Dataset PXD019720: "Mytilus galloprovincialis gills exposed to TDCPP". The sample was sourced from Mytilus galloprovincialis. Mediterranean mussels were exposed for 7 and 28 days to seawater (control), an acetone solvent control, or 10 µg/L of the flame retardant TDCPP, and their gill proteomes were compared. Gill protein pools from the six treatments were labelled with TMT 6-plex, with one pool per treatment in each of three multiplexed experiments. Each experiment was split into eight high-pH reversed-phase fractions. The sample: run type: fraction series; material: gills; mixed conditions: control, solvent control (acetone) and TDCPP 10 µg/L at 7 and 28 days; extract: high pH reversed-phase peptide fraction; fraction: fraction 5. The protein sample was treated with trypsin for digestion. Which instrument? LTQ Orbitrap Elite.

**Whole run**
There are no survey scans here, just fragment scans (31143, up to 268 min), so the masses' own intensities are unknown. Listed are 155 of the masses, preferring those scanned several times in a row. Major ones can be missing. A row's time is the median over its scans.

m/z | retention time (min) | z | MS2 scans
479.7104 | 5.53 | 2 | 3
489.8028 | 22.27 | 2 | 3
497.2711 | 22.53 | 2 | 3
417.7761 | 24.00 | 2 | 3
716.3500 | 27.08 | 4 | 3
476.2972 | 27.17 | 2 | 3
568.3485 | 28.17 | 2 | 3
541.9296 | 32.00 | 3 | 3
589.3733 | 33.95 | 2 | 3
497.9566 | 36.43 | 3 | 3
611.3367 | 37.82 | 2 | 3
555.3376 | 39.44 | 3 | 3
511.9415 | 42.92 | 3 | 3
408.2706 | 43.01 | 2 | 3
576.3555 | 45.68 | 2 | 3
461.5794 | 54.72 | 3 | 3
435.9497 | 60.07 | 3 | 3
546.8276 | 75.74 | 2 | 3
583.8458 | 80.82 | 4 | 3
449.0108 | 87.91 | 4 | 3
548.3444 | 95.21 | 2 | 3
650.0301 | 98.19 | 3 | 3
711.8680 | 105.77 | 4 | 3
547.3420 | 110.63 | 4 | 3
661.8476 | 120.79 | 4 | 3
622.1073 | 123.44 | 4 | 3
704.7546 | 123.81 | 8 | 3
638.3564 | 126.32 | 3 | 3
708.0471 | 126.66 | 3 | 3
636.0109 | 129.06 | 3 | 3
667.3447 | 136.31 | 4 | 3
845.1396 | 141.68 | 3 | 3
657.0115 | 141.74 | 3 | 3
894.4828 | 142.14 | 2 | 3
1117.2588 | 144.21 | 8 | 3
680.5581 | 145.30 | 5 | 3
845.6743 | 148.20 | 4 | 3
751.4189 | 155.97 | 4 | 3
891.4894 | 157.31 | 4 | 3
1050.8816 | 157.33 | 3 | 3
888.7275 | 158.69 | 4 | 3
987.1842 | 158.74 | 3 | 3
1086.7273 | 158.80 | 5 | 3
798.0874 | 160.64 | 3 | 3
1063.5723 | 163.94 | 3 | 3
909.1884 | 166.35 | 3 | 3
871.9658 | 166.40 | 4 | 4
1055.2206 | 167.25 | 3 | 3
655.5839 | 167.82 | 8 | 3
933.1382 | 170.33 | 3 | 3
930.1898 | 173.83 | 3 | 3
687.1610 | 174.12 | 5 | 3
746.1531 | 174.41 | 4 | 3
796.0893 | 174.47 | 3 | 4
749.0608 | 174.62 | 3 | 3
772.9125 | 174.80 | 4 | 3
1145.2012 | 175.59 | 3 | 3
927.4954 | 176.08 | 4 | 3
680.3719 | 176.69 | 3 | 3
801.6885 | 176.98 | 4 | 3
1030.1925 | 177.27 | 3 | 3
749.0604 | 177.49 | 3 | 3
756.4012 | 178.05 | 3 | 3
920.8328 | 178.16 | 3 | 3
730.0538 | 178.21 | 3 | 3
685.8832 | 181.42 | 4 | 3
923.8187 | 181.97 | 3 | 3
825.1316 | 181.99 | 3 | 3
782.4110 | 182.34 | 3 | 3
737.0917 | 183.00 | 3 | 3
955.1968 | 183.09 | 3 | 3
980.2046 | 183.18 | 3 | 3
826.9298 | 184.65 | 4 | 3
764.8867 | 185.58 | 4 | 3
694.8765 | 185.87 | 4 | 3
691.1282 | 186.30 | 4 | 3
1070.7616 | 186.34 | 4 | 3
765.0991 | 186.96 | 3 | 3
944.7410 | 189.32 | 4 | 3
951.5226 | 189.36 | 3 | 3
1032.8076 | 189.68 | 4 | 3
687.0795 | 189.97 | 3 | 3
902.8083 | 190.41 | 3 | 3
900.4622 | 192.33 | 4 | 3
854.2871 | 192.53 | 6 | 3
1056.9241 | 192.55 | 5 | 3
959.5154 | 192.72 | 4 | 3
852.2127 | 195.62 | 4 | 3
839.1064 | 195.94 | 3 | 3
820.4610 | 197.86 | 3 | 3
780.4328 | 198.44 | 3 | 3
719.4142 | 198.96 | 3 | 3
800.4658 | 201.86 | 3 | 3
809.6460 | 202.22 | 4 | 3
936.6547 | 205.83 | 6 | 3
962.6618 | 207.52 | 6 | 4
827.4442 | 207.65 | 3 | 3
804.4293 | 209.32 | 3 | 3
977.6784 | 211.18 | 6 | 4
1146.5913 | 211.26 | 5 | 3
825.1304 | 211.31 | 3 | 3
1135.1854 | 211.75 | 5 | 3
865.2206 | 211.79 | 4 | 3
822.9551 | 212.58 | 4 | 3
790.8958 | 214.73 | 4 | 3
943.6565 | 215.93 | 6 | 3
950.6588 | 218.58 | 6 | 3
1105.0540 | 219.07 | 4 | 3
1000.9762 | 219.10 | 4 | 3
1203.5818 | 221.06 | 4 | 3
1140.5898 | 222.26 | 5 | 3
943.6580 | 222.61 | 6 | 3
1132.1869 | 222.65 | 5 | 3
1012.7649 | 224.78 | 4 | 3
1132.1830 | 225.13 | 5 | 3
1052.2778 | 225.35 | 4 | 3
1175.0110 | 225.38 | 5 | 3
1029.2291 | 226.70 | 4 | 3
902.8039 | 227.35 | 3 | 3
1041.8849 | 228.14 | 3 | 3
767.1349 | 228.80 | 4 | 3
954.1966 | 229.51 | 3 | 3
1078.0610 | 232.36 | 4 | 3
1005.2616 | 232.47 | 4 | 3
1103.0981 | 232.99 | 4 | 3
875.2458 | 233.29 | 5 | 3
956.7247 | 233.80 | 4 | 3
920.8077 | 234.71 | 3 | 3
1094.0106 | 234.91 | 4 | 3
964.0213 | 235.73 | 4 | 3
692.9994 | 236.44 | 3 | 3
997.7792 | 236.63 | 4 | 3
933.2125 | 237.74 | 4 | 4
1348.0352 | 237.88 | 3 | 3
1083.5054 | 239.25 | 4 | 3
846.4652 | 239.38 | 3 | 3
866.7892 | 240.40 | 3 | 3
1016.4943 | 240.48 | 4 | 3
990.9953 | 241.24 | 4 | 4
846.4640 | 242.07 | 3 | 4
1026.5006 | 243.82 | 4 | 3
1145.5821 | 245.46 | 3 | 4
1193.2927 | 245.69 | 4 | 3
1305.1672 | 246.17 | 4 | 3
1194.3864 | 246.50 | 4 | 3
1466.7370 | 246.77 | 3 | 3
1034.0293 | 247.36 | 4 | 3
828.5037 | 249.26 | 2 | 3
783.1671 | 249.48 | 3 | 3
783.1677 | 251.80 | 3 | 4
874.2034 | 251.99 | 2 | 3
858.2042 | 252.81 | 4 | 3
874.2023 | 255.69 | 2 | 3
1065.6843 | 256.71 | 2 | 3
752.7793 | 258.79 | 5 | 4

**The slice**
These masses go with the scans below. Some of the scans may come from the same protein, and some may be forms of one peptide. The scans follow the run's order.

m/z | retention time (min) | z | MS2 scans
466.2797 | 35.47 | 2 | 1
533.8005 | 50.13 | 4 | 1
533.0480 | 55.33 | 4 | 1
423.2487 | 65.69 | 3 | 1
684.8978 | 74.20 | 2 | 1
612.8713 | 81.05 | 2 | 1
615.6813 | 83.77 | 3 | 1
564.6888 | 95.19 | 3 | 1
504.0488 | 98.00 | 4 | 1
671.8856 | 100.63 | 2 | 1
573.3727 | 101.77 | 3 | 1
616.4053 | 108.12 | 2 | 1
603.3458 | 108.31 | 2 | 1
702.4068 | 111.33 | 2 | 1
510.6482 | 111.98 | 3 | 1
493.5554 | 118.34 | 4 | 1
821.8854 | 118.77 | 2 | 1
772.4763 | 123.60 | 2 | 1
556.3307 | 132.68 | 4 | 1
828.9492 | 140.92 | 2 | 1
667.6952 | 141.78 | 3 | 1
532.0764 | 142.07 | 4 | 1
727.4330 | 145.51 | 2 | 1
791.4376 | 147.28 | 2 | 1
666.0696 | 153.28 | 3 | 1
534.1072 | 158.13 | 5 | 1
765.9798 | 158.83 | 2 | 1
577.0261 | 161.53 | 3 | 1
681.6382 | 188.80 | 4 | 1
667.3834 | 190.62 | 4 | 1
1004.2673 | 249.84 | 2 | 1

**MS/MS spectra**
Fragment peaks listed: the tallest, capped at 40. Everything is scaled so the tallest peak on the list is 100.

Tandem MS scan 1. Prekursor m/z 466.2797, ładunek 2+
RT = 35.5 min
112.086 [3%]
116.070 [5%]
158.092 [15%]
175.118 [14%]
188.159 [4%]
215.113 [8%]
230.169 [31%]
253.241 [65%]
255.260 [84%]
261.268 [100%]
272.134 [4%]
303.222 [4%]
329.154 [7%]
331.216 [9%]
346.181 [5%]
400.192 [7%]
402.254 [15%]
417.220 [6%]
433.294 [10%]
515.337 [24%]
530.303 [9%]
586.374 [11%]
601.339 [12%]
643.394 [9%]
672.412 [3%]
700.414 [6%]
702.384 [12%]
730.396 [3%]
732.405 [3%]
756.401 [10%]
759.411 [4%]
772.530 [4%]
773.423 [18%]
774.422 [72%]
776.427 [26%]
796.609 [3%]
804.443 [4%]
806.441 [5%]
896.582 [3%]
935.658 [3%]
Identified fragments: 175.118 (y1+), 346.181 (y4+), 417.220 (y5+), 530.303 (y6+), 601.339 (y7+), 331.216 (b1+), 402.254 (b2+), 515.337 (b3+), 586.374 (b4+), 643.394 (b5+), 700.414 (b6+), 158.092 (y1-NH3+), 215.113 (y2-NH3+), 272.134 (y3-NH3+), 329.154 (y4-NH3+), 400.192 (y5-NH3+), 303.222 (a1+), 112.086 (Imm-R-NH3), 230.169 (tag ion)
Peptide call: [TMT6plex]-TALAGGGR, confident, 99%

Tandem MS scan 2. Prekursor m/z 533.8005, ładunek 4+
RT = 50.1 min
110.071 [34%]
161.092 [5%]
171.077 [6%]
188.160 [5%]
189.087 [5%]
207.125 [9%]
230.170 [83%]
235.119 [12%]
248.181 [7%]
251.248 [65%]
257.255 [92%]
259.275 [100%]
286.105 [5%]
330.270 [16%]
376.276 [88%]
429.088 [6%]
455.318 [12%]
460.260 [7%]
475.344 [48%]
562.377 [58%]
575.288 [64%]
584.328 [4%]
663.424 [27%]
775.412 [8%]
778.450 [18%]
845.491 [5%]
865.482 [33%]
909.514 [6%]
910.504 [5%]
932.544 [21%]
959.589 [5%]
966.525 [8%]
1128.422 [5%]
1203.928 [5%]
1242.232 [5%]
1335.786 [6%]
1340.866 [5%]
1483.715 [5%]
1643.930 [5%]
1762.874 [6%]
Identified fragments: 376.276 (y1+), 475.344 (y2+), 562.377 (y3+), 663.424 (y4+), 778.450 (y5+), 865.482 (y6+), 966.525 (y7+), 460.260 (b2+), 575.288 (b3+), 932.544 (b4+), 161.092 (internal TS-CO), 171.077 (internal TS-H2O), 189.087 (internal TS), 207.125 (internal PH-CO), 235.119 (internal PH), 455.318 (internal K[TMT6plex]P), 110.071 (Imm-H), 230.170 (tag ion)
Peptide call: [TMT6plex]-ETDK[TMT6plex]PHTSDTSVK[TMT6plex], confident, 99%

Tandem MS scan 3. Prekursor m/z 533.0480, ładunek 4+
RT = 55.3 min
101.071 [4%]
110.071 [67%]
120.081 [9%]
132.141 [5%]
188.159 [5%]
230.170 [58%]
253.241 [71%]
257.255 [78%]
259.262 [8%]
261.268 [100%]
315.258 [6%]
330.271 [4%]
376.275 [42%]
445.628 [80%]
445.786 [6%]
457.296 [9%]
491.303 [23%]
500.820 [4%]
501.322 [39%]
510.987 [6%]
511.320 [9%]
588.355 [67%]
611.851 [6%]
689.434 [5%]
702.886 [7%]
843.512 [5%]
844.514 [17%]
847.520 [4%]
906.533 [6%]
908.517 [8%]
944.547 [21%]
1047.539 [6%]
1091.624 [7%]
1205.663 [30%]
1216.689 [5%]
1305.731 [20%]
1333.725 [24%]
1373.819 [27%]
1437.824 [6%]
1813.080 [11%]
Identified fragments: 376.275 (y1+), 491.303 (y2+), 588.355 (y3+), 944.547 (b4+), 1091.624 (b5+), 1205.663 (b6+), 1333.725 (b7+), 702.886 (b8++), 1305.731 (a7+), 101.071 (Imm-Q), 110.071 (Imm-H), 120.081 (Imm-F), 230.170 (tag ion)
Peptide call: [TMT6plex]-NK[TMT6plex]QDFNQAHPDK[TMT6plex], confident, 99%

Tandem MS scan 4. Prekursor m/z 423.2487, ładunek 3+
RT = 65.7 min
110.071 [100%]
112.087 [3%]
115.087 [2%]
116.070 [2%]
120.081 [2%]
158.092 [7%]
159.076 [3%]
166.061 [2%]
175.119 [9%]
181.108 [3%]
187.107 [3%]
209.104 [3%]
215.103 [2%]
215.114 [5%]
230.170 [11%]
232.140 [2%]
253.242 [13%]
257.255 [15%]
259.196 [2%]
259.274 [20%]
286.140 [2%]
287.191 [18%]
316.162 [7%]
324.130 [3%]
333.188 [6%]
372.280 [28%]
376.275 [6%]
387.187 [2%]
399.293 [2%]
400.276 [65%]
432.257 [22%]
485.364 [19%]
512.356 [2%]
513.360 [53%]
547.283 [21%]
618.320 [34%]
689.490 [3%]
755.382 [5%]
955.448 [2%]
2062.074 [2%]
Identified fragments: 175.119 (y1+), 232.140 (y2+), 333.188 (y3+), 432.257 (y4+), 547.283 (y5+), 618.320 (y6+), 755.382 (y7+), 287.191 (b1+), 400.276 (b2+), 513.360 (b3+), 158.092 (y1-NH3+), 215.114 (y2-NH3+), 316.162 (y3-NH3+), 259.196 (a1+), 372.280 (a2+), 485.364 (a3+), 159.076 (internal TG), 181.108 (internal HA-CO), 187.107 (internal DV-CO), 209.104 (internal HA), 215.103 (internal DV), 286.140 (internal ADV), 324.130 (internal HAD), 387.187 (internal ADVT), 110.071 (Imm-H), 112.087 (Imm-R-NH3), 230.170 (tag ion)
Peptide call: [TMT6plex]-GLIHADVTGR, confident, 99%

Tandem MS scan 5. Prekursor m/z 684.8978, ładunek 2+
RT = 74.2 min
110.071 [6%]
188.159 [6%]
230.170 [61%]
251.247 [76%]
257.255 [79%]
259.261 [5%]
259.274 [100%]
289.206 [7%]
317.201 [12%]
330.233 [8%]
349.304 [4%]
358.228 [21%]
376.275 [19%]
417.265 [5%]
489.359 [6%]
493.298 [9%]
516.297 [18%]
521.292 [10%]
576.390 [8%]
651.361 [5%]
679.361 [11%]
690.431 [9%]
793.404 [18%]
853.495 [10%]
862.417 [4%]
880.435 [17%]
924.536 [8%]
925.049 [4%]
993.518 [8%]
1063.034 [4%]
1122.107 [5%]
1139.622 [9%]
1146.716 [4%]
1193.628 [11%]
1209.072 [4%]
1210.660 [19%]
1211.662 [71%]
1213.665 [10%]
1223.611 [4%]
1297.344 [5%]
Identified fragments: 376.275 (y1+), 489.359 (y2+), 576.390 (y3+), 690.431 (y4+), 853.495 (y5+), 924.536 (y6+), 317.201 (b1+), 516.297 (b3+), 679.361 (b4+), 793.404 (b5+), 880.435 (b6+), 993.518 (b7+), 862.417 (b6-H2O+), 289.206 (a1+), 417.265 (a2+), 651.361 (a4+), 230.170 (tag ion)
Peptide call: [TMT6plex]-SQAYNSLK[TMT6plex], confident, 99%

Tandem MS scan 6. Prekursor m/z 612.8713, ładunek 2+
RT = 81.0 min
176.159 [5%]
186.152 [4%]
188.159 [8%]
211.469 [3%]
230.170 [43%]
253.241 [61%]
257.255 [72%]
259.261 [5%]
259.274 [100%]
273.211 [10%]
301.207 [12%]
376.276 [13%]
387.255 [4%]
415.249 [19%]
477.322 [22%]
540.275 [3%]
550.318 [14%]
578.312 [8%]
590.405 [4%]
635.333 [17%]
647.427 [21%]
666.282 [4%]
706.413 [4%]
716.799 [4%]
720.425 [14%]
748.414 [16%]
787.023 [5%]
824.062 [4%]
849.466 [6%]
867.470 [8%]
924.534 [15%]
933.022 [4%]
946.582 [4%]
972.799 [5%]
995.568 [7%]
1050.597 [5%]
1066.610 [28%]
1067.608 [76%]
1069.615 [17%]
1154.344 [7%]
Identified fragments: 376.276 (y1+), 477.322 (y2+), 590.405 (y3+), 647.427 (y4+), 924.534 (y6+), 301.207 (b1+), 415.249 (b2+), 578.312 (b3+), 635.333 (b4+), 748.414 (b5+), 849.466 (b6+), 273.211 (a1+), 387.255 (a2+), 550.318 (a3+), 720.425 (a5+), 230.170 (tag ion)
Peptide call: [TMT6plex]-ANYGITK[TMT6plex], confident, 99%

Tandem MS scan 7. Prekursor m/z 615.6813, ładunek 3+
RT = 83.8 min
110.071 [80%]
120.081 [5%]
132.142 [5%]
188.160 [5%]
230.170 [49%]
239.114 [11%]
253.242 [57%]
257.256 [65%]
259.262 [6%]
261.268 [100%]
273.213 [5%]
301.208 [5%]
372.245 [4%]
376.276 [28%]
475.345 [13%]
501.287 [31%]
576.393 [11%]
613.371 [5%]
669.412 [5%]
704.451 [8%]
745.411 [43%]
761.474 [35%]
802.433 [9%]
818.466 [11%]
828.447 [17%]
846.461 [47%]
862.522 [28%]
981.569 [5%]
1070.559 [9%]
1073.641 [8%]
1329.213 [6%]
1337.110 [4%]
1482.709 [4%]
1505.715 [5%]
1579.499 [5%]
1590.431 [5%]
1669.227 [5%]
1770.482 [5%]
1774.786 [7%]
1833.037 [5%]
Identified fragments: 376.276 (y1+), 475.345 (y2+), 576.393 (y3+), 704.451 (y4+), 761.474 (y5+), 862.522 (y6+), 301.208 (b1+), 372.245 (b2+), 501.287 (b3+), 745.411 (b5+), 846.461 (b6+), 981.569 (y7-H2O+), 828.447 (b6-H2O+), 273.213 (a1+), 818.466 (a6+), 239.114 (internal TH), 110.071 (Imm-H), 230.170 (tag ion)
Peptide call: [TMT6plex]-AAELMTHTGQTVK[TMT6plex], confident, 99%

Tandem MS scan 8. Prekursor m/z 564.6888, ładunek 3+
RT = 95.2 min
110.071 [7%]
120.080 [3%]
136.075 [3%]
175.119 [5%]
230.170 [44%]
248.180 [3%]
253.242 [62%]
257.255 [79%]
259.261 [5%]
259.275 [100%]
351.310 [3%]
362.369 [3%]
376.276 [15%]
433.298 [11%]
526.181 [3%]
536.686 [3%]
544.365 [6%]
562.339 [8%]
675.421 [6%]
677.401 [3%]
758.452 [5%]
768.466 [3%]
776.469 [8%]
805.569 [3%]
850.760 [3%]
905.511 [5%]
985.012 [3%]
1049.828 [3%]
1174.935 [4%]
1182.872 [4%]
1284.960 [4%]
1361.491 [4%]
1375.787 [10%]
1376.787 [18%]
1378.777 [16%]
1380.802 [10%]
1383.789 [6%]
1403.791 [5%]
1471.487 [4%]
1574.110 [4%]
Identified fragments: 376.276 (y1+), 433.298 (y2+), 562.339 (y3+), 675.421 (y4+), 776.469 (y5+), 905.511 (y6+), 758.452 (y5-H2O+), 230.170 (tag ion)
Peptide call: [TMT6plex]-SK[TMT6plex]LETLEGK[TMT6plex], probable, 90%

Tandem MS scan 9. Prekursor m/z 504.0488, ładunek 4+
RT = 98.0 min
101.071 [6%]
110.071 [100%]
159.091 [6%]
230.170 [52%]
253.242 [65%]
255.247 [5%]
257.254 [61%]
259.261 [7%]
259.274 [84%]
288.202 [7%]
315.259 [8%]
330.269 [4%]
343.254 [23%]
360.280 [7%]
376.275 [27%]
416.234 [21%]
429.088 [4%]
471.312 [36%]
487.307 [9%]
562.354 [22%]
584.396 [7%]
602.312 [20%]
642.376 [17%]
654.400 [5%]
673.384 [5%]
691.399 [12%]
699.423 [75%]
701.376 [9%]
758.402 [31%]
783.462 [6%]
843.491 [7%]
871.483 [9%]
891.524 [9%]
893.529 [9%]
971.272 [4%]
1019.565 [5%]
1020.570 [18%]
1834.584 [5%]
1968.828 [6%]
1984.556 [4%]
Identified fragments: 376.275 (y1+), 562.354 (y2+), 691.399 (y3+), 343.254 (b1+), 471.312 (b2+), 584.396 (b3+), 699.423 (b4+), 673.384 (y3-H2O+), 315.259 (a1+), 101.071 (Imm-Q), 110.071 (Imm-H), 159.091 (Imm-W), 230.170 (tag ion)
Peptide call: [TMT6plex]-IQLDHEK[TMT6plex]EWK[TMT6plex], confident, 99%

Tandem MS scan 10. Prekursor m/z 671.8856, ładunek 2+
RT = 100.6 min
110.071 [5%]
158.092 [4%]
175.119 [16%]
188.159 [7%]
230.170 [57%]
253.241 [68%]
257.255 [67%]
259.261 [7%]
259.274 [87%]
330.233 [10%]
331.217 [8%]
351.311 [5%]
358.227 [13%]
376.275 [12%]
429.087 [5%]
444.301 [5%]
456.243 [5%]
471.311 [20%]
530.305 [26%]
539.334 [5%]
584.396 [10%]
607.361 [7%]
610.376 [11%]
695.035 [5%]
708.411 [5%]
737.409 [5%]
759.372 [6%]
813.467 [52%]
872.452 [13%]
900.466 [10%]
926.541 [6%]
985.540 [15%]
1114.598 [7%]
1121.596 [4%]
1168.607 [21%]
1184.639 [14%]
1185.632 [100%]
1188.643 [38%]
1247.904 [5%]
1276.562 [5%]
Identified fragments: 175.119 (y1+), 530.305 (y4+), 759.372 (y6+), 872.452 (y7+), 985.540 (y8+), 358.227 (b1+), 471.311 (b2+), 584.396 (b3+), 813.467 (b5+), 926.541 (b6+), 158.092 (y1-NH3+), 330.233 (a1+), 456.243 (internal LLND), 230.170 (tag ion)
Peptide call: [TMT6plex]-QLLNDIQNR, confident, 99%

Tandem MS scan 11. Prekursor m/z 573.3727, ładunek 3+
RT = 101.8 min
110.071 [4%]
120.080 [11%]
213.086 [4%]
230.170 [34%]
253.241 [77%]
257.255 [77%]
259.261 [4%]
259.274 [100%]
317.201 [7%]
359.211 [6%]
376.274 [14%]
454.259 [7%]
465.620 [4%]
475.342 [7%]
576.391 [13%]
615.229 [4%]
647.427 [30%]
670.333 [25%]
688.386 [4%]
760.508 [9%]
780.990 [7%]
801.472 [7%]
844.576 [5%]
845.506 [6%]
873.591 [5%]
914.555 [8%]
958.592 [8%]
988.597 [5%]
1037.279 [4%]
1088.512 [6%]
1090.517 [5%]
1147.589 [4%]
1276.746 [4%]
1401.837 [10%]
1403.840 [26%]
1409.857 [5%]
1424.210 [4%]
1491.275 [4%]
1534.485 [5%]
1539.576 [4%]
Identified fragments: 376.274 (y1+), 475.342 (y2+), 576.391 (y3+), 647.427 (y4+), 760.508 (y5+), 873.591 (y6+), 359.211 (b1+), 845.506 (b3+), 958.592 (b4+), 230.170 (tag ion)
Peptide call: [TMT6plex]-EK[TMT6plex]ELIATVK[TMT6plex], confident, 99%

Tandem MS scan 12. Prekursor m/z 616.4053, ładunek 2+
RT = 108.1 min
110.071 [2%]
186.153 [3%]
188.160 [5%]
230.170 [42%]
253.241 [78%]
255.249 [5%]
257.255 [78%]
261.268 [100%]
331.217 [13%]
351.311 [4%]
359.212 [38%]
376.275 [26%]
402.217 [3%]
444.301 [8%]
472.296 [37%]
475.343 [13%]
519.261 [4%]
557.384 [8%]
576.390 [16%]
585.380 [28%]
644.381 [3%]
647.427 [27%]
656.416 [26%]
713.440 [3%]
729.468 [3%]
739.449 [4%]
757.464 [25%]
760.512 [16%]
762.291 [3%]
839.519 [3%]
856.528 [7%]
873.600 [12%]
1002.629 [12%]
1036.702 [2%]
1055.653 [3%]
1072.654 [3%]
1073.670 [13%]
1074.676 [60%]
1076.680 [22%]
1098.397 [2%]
Relative to scan 11, this peptide measures about 486.30 Da lighter. Shared peaks include scan 11's b1+, y1+, y2+, y3+, y4+, y5+ and y6+. Moved by the same mass: scan 11's b4+ to 472.296 (b2+ here).
Identified fragments: 376.275 (y1+), 475.343 (y2+), 576.390 (y3+), 647.427 (y4+), 760.512 (y5+), 873.600 (y6+), 359.212 (b1+), 472.296 (b2+), 585.380 (b3+), 656.416 (b4+), 757.464 (b5+), 856.528 (b6+), 739.449 (b5-H2O+), 331.217 (a1+), 444.301 (a2+), 557.384 (a3+), 729.468 (a5+), 230.170 (tag ion)
Peptide call: [TMT6plex]-ELIATVK[TMT6plex], confident, 99%

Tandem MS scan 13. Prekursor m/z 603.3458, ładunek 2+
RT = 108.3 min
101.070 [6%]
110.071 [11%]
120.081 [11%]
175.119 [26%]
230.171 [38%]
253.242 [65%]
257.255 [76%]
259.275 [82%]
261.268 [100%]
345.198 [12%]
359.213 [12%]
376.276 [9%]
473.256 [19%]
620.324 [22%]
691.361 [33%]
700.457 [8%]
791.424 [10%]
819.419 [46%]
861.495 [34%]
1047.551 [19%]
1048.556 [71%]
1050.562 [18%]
Identified fragments: 175.119 (y1+), 861.495 (y7+), 345.198 (b1+), 473.256 (b2+), 620.324 (b3+), 691.361 (b4+), 819.419 (b5+), 791.424 (a5+), 101.070 (Imm-Q), 120.081 (Imm-F), 230.171 (tag ion)
Peptide call: [TMT6plex]-DQFAQLVR, confident, 99%

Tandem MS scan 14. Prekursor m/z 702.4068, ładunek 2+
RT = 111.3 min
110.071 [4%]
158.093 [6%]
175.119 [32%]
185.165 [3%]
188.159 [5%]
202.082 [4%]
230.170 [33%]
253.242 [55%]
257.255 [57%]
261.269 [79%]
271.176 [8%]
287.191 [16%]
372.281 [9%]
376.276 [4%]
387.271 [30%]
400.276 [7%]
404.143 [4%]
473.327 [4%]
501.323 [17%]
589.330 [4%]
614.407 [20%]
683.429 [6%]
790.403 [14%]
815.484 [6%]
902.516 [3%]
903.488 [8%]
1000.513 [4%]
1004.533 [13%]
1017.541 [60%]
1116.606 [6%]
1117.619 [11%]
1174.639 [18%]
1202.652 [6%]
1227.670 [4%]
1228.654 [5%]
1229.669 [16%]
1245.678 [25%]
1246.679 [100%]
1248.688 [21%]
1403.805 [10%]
Identified fragments: 175.119 (y1+), 387.271 (y3+), 589.330 (y5+), 790.403 (y7+), 903.488 (y8+), 1004.533 (y9+), 1117.619 (y10+), 287.191 (b1+), 400.276 (b2+), 501.323 (b3+), 614.407 (b4+), 815.484 (b6+), 902.516 (b7+), 1017.541 (b8+), 1116.606 (b9+), 158.093 (y1-NH3+), 271.176 (y2-NH3+), 683.429 (b5-H2O+), 1000.513 (b8-NH3+), 372.281 (a2+), 473.327 (a3+), 1403.805 (prec+), 202.082 (internal SN), 404.143 (internal SNSD), 230.170 (tag ion)
Peptide call: [TMT6plex]-GLTLSNSDVIR, confident, 99%

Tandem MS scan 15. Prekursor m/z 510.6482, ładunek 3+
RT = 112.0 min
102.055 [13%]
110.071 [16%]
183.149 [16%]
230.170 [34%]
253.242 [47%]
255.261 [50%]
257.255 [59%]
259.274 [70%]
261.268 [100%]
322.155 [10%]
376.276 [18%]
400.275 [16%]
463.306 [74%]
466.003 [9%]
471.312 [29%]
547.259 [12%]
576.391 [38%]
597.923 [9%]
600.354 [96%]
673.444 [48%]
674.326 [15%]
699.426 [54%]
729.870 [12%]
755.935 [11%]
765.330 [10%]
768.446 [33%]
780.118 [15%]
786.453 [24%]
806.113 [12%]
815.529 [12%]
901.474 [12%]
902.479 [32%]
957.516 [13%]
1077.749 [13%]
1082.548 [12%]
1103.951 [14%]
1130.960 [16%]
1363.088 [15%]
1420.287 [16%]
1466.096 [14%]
Identified fragments: 376.276 (y1+), 463.306 (y2+), 576.391 (y3+), 673.444 (y4+), 400.275 (b2+), 471.312 (b3+), 600.354 (b4+), 699.426 (b5+), 786.453 (b6+), 768.446 (b6-H2O+), 102.055 (Imm-E), 230.170 (tag ion)
Peptide call: [TMT6plex]-VAAEVSAPLSK[TMT6plex], confident, 99%

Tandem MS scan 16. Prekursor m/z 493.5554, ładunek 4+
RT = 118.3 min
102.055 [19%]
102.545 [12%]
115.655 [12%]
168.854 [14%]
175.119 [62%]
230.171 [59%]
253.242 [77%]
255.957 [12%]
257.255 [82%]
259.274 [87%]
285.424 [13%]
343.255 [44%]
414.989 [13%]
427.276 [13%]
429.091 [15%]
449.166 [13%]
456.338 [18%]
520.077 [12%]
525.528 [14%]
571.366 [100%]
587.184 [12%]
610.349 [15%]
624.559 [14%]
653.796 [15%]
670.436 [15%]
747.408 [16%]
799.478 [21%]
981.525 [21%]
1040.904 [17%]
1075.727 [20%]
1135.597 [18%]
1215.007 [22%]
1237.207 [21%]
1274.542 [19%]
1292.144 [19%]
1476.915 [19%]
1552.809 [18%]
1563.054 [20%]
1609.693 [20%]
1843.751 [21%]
Identified fragments: 175.119 (y1+), 343.255 (b1+), 456.338 (b2+), 571.366 (b3+), 670.436 (b4+), 799.478 (b5+), 427.276 (y3-NH3+), 102.055 (Imm-E), 230.171 (tag ion)
Peptide call: [TMT6plex]-LIDVEEK[TMT6plex]EILRR, probable, 90%

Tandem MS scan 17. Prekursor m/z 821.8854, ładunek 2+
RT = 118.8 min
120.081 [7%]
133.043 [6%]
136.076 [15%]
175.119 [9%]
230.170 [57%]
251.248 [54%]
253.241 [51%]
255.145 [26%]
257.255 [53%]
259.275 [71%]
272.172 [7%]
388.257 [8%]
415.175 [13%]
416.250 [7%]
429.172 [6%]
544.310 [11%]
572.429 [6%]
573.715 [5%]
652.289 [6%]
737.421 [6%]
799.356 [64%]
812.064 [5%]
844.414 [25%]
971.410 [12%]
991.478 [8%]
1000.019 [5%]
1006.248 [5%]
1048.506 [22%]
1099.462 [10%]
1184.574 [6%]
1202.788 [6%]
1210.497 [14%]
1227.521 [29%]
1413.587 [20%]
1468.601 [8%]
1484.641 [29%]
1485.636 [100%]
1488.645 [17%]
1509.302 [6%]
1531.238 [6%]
Identified fragments: 175.119 (y1+), 272.172 (y2+), 652.289 (y5+), 799.356 (y6+), 971.410 (y8+), 1099.462 (y9+), 1227.521 (y10+), 416.250 (b1+), 544.310 (b2+), 844.414 (b5+), 991.478 (b6+), 1048.506 (b7+), 255.145 (y2-NH3+), 415.175 (y3-NH3+), 1210.497 (y10-NH3+), 388.257 (a1+), 429.172 (internal QQGD), 120.081 (Imm-F), 133.043 (Imm-C(cam)), 136.076 (Imm-Y), 230.170 (tag ion)
Peptide call: [TMT6plex]-WQQGDFGYC[Carbamidomethyl]PR, confident, 99%

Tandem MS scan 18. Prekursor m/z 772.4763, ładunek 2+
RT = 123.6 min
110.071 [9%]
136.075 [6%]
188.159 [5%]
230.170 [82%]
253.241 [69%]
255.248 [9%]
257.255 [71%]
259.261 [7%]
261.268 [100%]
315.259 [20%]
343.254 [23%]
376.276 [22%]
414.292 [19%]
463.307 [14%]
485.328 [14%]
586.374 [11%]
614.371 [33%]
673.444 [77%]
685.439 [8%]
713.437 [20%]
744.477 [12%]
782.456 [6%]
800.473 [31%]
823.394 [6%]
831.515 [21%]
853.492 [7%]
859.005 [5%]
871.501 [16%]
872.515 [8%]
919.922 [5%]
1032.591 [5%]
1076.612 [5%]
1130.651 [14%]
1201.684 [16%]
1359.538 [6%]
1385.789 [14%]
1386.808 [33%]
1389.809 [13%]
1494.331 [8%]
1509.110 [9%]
Identified fragments: 376.276 (y1+), 463.307 (y2+), 673.444 (y4+), 744.477 (y5+), 831.515 (y6+), 1130.651 (y9+), 1201.684 (y10+), 343.254 (b1+), 414.292 (b2+), 485.328 (b3+), 614.371 (b4+), 713.437 (b5+), 800.473 (b6+), 871.501 (b7+), 782.456 (b6-H2O+), 853.492 (b7-H2O+), 315.259 (a1+), 586.374 (a4+), 685.439 (a5+), 230.170 (tag ion)
Peptide call: [TMT6plex]-IAAEVSAPLSK[TMT6plex], confident, 99%

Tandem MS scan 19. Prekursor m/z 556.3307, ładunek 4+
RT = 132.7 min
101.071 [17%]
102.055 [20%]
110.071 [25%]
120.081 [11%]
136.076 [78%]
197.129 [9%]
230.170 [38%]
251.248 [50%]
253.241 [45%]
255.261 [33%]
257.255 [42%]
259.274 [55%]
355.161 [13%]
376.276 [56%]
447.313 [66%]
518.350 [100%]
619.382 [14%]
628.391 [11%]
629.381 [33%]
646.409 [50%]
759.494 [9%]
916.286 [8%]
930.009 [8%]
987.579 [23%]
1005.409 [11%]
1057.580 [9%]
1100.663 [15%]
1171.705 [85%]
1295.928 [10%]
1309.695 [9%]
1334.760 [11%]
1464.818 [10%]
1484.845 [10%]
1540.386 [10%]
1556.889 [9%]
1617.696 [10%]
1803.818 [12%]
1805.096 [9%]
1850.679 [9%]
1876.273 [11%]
Identified fragments: 376.276 (y1+), 447.313 (y2+), 518.350 (y3+), 646.409 (y4+), 759.494 (y5+), 987.579 (b5+), 1100.663 (b6+), 1171.705 (b7+), 629.381 (y4-NH3+), 101.071 (Imm-Q), 102.055 (Imm-E), 136.076 (Imm-Y), 230.170 (tag ion)
Peptide call: [TMT6plex]-K[TMT6plex]AEAELAYELQAAK[TMT6plex], confident, 99%

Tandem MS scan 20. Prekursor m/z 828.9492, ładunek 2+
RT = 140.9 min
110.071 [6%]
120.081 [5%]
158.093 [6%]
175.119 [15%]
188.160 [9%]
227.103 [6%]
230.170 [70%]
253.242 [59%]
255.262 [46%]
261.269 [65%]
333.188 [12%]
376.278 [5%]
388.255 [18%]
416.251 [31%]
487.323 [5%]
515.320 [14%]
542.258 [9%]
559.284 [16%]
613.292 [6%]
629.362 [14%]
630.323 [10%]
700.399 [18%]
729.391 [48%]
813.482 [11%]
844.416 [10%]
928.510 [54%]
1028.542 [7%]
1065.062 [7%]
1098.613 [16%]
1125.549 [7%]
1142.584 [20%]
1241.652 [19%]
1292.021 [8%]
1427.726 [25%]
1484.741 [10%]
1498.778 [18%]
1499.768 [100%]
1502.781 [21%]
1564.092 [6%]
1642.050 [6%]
Identified fragments: 175.119 (y1+), 333.188 (y3+), 559.284 (y5+), 630.323 (y6+), 729.391 (y7+), 844.416 (y8+), 1028.542 (y10+), 1142.584 (y11+), 1241.652 (y12+), 416.251 (b1+), 515.320 (b2+), 629.362 (b3+), 700.399 (b4+), 813.482 (b5+), 928.510 (b6+), 1098.613 (b8+), 158.093 (y1-NH3+), 542.258 (y5-NH3+), 613.292 (y6-NH3+), 1125.549 (y11-NH3+), 388.255 (a1+), 487.323 (a2+), 227.103 (internal PE), 230.170 (tag ion)
Peptide call: [TMT6plex]-WVNAIDVAPETGR, confident, 99%

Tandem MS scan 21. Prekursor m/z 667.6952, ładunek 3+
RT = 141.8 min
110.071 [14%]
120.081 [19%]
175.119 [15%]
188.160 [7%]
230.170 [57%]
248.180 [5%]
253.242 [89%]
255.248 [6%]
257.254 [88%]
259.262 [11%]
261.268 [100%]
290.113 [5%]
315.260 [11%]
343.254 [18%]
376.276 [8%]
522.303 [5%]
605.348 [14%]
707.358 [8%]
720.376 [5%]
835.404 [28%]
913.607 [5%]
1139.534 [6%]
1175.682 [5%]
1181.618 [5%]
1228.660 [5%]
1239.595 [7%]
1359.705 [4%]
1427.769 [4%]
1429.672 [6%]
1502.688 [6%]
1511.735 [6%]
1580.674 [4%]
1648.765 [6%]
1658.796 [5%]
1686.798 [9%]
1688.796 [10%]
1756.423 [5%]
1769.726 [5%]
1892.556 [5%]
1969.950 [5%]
Identified fragments: 175.119 (y1+), 522.303 (y4+), 343.254 (b1+), 605.348 (b3+), 720.376 (b4+), 835.404 (b5+), 315.260 (a1+), 120.081 (Imm-F), 230.170 (tag ion)
Peptide call: [TMT6plex]-LFDDDETGK[TMT6plex]ISFR, confident, 99%

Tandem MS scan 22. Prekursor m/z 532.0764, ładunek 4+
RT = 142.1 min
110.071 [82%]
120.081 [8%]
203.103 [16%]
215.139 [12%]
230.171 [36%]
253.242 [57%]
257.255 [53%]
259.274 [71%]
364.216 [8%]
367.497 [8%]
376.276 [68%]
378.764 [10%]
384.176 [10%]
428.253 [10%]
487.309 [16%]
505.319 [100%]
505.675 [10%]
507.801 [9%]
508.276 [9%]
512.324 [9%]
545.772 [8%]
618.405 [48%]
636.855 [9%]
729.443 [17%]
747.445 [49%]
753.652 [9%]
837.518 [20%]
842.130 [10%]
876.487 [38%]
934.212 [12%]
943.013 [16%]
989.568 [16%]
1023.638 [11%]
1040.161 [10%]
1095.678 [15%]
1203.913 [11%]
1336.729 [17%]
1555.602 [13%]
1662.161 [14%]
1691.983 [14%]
Identified fragments: 376.276 (y1+), 505.319 (y2+), 618.405 (y3+), 747.445 (y4+), 876.487 (y5+), 989.568 (y6+), 1023.638 (b5+), 512.324 (b5++), 487.309 (y2-H2O+), 729.443 (y4-H2O+), 1336.729 (y9-H2O+), 110.071 (Imm-H), 230.171 (tag ion)
Peptide call: [TMT6plex]-ALK[TMT6plex]DHLLEELEK[TMT6plex], confident, 99%

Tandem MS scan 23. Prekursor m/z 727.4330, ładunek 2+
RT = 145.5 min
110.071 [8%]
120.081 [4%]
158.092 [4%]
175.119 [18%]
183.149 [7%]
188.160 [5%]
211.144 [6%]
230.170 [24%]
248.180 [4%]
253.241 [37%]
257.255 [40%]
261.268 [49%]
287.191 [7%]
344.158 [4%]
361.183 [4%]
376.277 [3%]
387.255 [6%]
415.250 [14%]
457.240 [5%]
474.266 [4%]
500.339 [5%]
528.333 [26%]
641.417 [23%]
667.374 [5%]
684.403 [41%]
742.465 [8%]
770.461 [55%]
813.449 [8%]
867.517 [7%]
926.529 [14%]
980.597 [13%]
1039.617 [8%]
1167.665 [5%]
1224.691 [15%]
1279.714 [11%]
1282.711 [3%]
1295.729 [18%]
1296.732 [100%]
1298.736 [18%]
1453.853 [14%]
Identified fragments: 175.119 (y1+), 361.183 (y3+), 474.266 (y4+), 684.403 (y6+), 813.449 (y7+), 926.529 (y8+), 1039.617 (y9+), 1167.665 (y10+), 287.191 (b1+), 415.250 (b2+), 528.333 (b3+), 641.417 (b4+), 770.461 (b5+), 867.517 (b6+), 980.597 (b7+), 158.092 (y1-NH3+), 344.158 (y3-NH3+), 457.240 (y4-NH3+), 667.374 (y6-NH3+), 387.255 (a2+), 500.339 (a3+), 742.465 (a5+), 1453.853 (prec+), 183.149 (internal PI-CO), 211.144 (internal PI), 230.170 (tag ion)
Peptide call: [TMT6plex]-GQLLEPILGER, confident, 99%

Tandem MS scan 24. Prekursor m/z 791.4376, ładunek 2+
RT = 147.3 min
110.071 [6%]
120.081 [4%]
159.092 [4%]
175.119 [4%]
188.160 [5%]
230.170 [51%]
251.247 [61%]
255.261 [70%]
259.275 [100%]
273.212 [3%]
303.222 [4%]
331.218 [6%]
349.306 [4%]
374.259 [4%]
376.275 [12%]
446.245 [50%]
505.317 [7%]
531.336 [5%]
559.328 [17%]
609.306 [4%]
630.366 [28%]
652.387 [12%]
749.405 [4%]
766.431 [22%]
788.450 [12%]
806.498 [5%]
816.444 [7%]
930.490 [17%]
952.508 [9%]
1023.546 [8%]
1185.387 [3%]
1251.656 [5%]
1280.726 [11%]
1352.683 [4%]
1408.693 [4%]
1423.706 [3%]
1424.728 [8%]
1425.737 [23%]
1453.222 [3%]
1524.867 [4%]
Identified fragments: 376.275 (y1+), 505.317 (y2+), 652.387 (y3+), 766.431 (y4+), 952.508 (y5+), 1023.546 (y6+), 1251.656 (y8+), 331.218 (b1+), 446.245 (b2+), 559.328 (b3+), 630.366 (b4+), 816.444 (b5+), 930.490 (b6+), 749.405 (y4-NH3+), 303.222 (a1+), 531.336 (a3+), 788.450 (a5+), 120.081 (Imm-F), 159.092 (Imm-W), 230.170 (tag ion)
Peptide call: [TMT6plex]-TDIAWNFEK[TMT6plex], confident, 99%

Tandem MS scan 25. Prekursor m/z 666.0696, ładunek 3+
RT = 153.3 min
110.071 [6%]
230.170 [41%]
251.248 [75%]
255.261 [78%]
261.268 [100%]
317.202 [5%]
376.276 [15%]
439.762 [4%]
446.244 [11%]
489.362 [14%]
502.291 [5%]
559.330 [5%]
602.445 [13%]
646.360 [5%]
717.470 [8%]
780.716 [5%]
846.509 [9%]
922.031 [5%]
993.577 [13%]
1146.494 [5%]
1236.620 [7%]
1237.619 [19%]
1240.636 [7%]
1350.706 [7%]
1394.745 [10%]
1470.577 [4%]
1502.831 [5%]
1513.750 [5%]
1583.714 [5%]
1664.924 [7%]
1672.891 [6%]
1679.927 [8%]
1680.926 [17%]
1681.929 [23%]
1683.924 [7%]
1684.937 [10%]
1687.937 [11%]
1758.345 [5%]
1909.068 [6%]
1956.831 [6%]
Identified fragments: 376.276 (y1+), 489.362 (y2+), 602.445 (y3+), 717.470 (y4+), 846.509 (y5+), 993.577 (y6+), 317.202 (b1+), 446.244 (b2+), 559.330 (b3+), 646.360 (b4+), 1394.745 (b8+), 230.170 (tag ion)
Peptide call: [TMT6plex]-SEISK[TMT6plex]FEDILK[TMT6plex], confident, 99%

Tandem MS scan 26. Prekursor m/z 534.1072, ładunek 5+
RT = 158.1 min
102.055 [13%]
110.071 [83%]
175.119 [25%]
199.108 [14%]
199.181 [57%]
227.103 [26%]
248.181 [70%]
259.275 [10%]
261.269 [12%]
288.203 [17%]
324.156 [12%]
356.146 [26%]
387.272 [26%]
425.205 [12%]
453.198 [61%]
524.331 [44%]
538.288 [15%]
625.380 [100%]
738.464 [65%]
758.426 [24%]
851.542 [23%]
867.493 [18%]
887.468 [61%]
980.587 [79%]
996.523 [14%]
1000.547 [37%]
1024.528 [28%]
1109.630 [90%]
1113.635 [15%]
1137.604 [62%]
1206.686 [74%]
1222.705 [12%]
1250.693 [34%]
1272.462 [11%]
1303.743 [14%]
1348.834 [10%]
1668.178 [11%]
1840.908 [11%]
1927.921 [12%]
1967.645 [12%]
Identified fragments: 175.119 (y1+), 288.203 (y2+), 387.272 (y3+), 524.331 (y4+), 625.380 (y5+), 738.464 (y6+), 851.542 (y7+), 980.587 (y8+), 1109.630 (y9+), 1206.686 (y10+), 1303.743 (y11+), 1113.635 (b8+), 1250.693 (b9+), 1222.705 (a9+), 199.108 (internal PE-CO), 227.103 (internal PE), 324.156 (internal PPE), 356.146 (internal PEE), 453.198 (internal PPEE), 102.055 (Imm-E), 110.071 (Imm-H)
Peptide call: [TMT6plex]-LLENLSVDHLPPEEIITHVLR, confident, 99%

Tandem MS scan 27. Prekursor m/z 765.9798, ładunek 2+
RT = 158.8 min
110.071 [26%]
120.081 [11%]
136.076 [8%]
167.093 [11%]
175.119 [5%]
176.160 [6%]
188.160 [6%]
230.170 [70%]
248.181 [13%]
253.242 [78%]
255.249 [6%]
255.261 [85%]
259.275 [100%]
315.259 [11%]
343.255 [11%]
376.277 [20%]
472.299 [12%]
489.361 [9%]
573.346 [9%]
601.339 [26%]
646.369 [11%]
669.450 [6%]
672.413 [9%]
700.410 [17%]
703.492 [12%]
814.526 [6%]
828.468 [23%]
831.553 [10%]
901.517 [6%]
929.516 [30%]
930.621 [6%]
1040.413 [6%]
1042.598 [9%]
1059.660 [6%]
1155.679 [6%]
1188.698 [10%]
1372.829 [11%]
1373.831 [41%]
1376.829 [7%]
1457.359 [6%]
Identified fragments: 376.277 (y1+), 489.361 (y2+), 703.492 (y4+), 831.553 (y5+), 930.621 (y6+), 1059.660 (y7+), 1188.698 (y8+), 343.255 (b1+), 472.299 (b2+), 601.339 (b3+), 700.410 (b4+), 828.468 (b5+), 929.516 (b6+), 1042.598 (b7+), 1155.679 (b8+), 814.526 (y5-NH3+), 315.259 (a1+), 573.346 (a3+), 672.413 (a4+), 901.517 (a6+), 230.170 (tag ion)
Peptide call: [TMT6plex]-LEEVQTLLK[TMT6plex], confident, 99%

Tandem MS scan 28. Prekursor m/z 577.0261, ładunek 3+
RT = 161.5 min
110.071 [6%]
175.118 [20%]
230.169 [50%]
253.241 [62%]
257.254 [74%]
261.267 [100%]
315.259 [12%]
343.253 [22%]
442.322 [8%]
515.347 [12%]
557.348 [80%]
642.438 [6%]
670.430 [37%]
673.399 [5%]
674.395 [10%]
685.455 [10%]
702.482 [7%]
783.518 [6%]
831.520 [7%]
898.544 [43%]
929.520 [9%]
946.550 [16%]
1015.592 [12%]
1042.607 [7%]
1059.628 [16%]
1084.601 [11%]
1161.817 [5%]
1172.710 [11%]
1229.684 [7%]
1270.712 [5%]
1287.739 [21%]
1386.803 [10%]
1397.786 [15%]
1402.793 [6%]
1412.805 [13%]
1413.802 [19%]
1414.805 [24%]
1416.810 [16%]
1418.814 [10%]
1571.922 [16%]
Identified fragments: 175.118 (y1+), 702.482 (y4+), 831.520 (y5+), 946.550 (y6+), 1059.628 (y7+), 1172.710 (y8+), 1287.739 (y9+), 1386.803 (y10+), 343.253 (b1+), 442.322 (b2+), 557.348 (b3+), 670.430 (b4+), 783.518 (b5+), 898.544 (b6+), 1084.601 (b8+), 515.347 (y2-NH3+), 685.455 (y4-NH3+), 929.520 (y6-NH3+), 1042.607 (y7-NH3+), 1270.712 (y9-NH3+), 315.259 (a1+), 642.438 (a4+), 230.169 (tag ion)
Peptide call: [TMT6plex]-LVDLLDEGLK[TMT6plex]R, confident, 99%

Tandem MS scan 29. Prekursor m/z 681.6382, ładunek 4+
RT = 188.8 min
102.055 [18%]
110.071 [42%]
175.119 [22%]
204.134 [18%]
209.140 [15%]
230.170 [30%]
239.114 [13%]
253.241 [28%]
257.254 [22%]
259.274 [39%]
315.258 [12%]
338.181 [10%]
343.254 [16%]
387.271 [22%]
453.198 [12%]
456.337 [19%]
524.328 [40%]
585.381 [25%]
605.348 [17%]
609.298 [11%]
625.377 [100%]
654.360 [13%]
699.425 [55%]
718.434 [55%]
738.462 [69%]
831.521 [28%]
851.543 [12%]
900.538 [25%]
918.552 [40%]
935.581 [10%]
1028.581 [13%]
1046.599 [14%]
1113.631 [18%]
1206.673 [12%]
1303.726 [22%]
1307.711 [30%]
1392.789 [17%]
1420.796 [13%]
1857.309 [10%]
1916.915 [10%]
Against scan 26, the neutral mass is about 57.02 Da heavier. Recurring here: that scan's y1+, y3+, y4+, y5+, y6+, y7+, y10+ and y11+. Shifted by that mass: scan 26's b9+ to 1307.711.
Identified fragments: 175.119 (y1+), 387.271 (y3+), 524.328 (y4+), 625.377 (y5+), 738.462 (y6+), 851.543 (y7+), 1206.673 (y10+), 1303.726 (y11+), 343.254 (b1+), 456.337 (b2+), 585.381 (b3+), 699.425 (b4+), 1113.631 (b8+), 1307.711 (b9+), 654.360 (b9++), 1420.796 (b10+), 315.258 (a1+), 239.114 (internal TH), 338.181 (internal THV), 453.198 (internal PPEE), 102.055 (Imm-E), 110.071 (Imm-H), 230.170 (tag ion)
Peptide call: [TMT6plex]-LLENLSVDH[Carbamidomethyl]LPPEEIITHVLR, likely, 75%

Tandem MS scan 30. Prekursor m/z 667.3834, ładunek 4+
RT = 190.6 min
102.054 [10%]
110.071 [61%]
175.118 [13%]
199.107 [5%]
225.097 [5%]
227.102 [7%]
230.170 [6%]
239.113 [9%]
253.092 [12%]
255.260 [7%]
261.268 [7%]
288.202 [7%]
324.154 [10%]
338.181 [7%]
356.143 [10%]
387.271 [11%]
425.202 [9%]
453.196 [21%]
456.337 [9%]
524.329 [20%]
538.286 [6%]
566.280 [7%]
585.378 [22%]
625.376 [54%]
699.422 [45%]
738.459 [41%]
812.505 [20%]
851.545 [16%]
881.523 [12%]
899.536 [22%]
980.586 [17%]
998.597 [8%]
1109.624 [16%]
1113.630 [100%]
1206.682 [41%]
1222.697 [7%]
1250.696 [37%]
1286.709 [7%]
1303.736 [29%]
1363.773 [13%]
The same neutral mass as scan 26, at another charge, but 32 min later. The peaks in common include scan 26's y4+, y5+, y6+, y7+, y8+, y9+, y10+ and y11+.
Identified fragments: 175.118 (y1+), 288.202 (y2+), 387.271 (y3+), 524.329 (y4+), 625.376 (y5+), 738.459 (y6+), 851.545 (y7+), 980.586 (y8+), 1109.624 (y9+), 1206.682 (y10+), 1303.736 (y11+), 456.337 (b2+), 585.378 (b3+), 699.422 (b4+), 812.505 (b5+), 899.536 (b6+), 998.597 (b7+), 1113.630 (b8+), 1250.696 (b9+), 1363.773 (b10+), 1286.709 (y11-NH3+), 881.523 (b6-H2O+), 1222.697 (a9+), 199.107 (internal PE-CO), 225.097 (internal DH-CO), 227.102 (internal PE), 239.113 (internal TH), 253.092 (internal DH), 324.154 (internal PPE), 338.181 (internal THV), 356.143 (internal PEE), 453.196 (internal PPEE), 566.280 (internal PPEEI), 102.054 (Imm-E), 110.071 (Imm-H), 230.170 (tag ion)
Peptide call: [TMT6plex]-LLENLSVDHLPPEEIITHVLR, confident, 99%

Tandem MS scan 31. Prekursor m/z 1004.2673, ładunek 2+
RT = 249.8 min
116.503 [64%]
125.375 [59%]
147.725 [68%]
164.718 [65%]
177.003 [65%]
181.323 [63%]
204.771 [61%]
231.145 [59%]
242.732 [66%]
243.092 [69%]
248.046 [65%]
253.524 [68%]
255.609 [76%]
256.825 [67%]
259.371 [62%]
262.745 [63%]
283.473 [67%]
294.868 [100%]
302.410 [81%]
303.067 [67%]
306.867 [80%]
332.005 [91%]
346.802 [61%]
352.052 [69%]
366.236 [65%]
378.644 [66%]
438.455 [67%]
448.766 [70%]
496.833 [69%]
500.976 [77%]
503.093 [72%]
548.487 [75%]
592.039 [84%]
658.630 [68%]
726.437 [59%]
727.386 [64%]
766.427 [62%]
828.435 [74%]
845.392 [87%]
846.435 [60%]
Identified fragments: nothing assigned
Peptide call: not identified

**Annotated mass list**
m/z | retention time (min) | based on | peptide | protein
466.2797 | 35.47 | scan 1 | [TMT6plex]-TALAGGGR | Centrin-1 (A0A8B6BX68)
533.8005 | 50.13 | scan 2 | [TMT6plex]-ETDK[TMT6plex]PHTSDTSVK[TMT6plex] | Dystonin (A0A8B6GZS7)
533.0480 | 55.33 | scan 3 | [TMT6plex]-NK[TMT6plex]QDFNQAHPDK[TMT6plex] | Lectin, mannose-binding 1 (A0A8B6CGY0)
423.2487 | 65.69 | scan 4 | [TMT6plex]-GLIHADVTGR | Dystonin (A0A8B6GZS7)
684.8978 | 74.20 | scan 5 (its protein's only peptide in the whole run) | [TMT6plex]-SQAYNSLK[TMT6plex] | V-type proton ATPase subunit C (A0A8B6F4X5) (rests on one peptide)
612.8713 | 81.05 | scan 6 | [TMT6plex]-ANYGITK[TMT6plex] | Heterogeneous nuclear ribonucleoprotein U-like protein 1 (A0A8B6GMB0)
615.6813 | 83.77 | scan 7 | [TMT6plex]-AAELMTHTGQTVK[TMT6plex] | Afadin (A0A8B6HJJ4)
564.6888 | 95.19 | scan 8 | [TMT6plex]-SK[TMT6plex]LETLEGK[TMT6plex] | Structural maintenance of chromosomes protein 3 (A0A8B6GUQ1)
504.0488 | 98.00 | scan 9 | [TMT6plex]-IQLDHEK[TMT6plex]EWK[TMT6plex] | arginine--tRNA ligase (A0A8B6GWB0)
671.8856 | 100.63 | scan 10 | [TMT6plex]-QLLNDIQNR | Lectin, mannose-binding 1 (A0A8B6CGY0)
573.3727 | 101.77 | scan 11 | [TMT6plex]-EK[TMT6plex]ELIATVK[TMT6plex] | Flotillin (A0A8B6CV11)
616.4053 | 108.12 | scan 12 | [TMT6plex]-ELIATVK[TMT6plex] | Flotillin (A0A8B6CV11)
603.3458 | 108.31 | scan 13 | [TMT6plex]-DQFAQLVR | Flotillin (A0A8B6CV11)
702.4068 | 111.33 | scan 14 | [TMT6plex]-GLTLSNSDVIR | Ubiquitin carboxyl-terminal hydrolase (A0A8B6C5W8)
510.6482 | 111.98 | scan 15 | [TMT6plex]-VAAEVSAPLSK[TMT6plex] | Flotillin (A0A8B6CV11)
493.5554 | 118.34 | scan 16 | [TMT6plex]-LIDVEEK[TMT6plex]EILRR | a variant or close relative of Flotillin (A0A8B6CV11)
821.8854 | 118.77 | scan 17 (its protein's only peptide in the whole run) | [TMT6plex]-WQQGDFGYC[Carbamidomethyl]PR | Casein kinase II subunit beta (A0A8B6CCL6) (rests on one peptide)
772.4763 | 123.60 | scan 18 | [TMT6plex]-IAAEVSAPLSK[TMT6plex] | a variant or close relative of Flotillin (A0A8B6CV11)
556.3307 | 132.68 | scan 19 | [TMT6plex]-K[TMT6plex]AEAELAYELQAAK[TMT6plex] | Flotillin (A0A8B6CV11)
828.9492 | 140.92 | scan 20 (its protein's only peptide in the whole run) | [TMT6plex]-WVNAIDVAPETGR | WD repeat-containing protein 54 beta-propeller domain-containing protein (A0A8B6HAV0) (rests on one peptide)
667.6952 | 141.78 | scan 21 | [TMT6plex]-LFDDDETGK[TMT6plex]ISFR | Centrin-1 (A0A8B6BX68)
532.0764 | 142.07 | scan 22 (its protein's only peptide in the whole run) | [TMT6plex]-ALK[TMT6plex]DHLLEELEK[TMT6plex] | Uncharacterized protein (A0A8B6CGA0) (rests on one peptide)
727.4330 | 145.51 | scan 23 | [TMT6plex]-GQLLEPILGER | Dystonin (A0A8B6GZS7)
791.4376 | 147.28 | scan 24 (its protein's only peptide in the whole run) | [TMT6plex]-TDIAWNFEK[TMT6plex] | Glutathione peroxidase (F1DRM2) (rests on one peptide)
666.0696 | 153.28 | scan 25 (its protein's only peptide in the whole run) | [TMT6plex]-SEISK[TMT6plex]FEDILK[TMT6plex] | DUF4200 domain-containing protein (A0A8B6DXH9) (rests on one peptide)
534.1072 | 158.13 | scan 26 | [TMT6plex]-LLENLSVDHLPPEEIITHVLR | Heterogeneous nuclear ribonucleoprotein U-like protein 1 (A0A8B6GMB0)
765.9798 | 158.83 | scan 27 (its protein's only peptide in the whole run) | [TMT6plex]-LEEVQTLLK[TMT6plex] | MYND-type domain-containing protein (A0A8B6CW59) (rests on one peptide)
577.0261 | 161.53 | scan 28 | [TMT6plex]-LVDLLDEGLK[TMT6plex]R | arginine--tRNA ligase (A0A8B6GWB0)
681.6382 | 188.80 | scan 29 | [TMT6plex]-LLENLSVDH[Carbamidomethyl]LPPEEIITHVLR (uncertain) | Heterogeneous nuclear ribonucleoprotein U-like protein 1 (A0A8B6GMB0), if the peptide is right
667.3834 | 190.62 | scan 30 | [TMT6plex]-LLENLSVDHLPPEEIITHVLR | Heterogeneous nuclear ribonucleoprotein U-like protein 1 (A0A8B6GMB0)
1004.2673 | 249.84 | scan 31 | unlabelled | -

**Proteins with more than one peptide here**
- Scans 1 and 21: 2 peptides of Centrin-1 (MGAL_10B060771, A0A8B6BX68). These scans cover residues 8-15 and 111-123 of its 171 residues.
- Scans 2, 4 and 23: 3 peptides of Dystonin (MGAL_10B065686, A0A8B6GZS7). These scans cover residues 2049-2061, 2365-2374 and 2672-2682 of its 4918 residues.
- Scans 3 and 10: 2 peptides of Lectin, mannose-binding 1 (MGAL_10B045010, A0A8B6CGY0). These scans cover residues 289-300 and 408-416 of its 519 residues.
- Scans 6, 26 and 30: 2 peptides of Heterogeneous nuclear ribonucleoprotein U-like protein 1 (MGAL_10B089237, A0A8B6GMB0). These scans cover residues 272-278 and 287-307 of its 823 residues. Scan 29 may belong here too.
- Scans 9 and 28: 2 peptides of arginine--tRNA ligase (MGAL_10B017580, A0A8B6GWB0). These scans cover residues 25-35 and 127-136 of its 223 residues.
- Scans 11, 12, 13, 15, 16, 18 and 19: 7 peptides of Flotillin (MGAL_10B055719, A0A8B6CV11) or of its close relatives.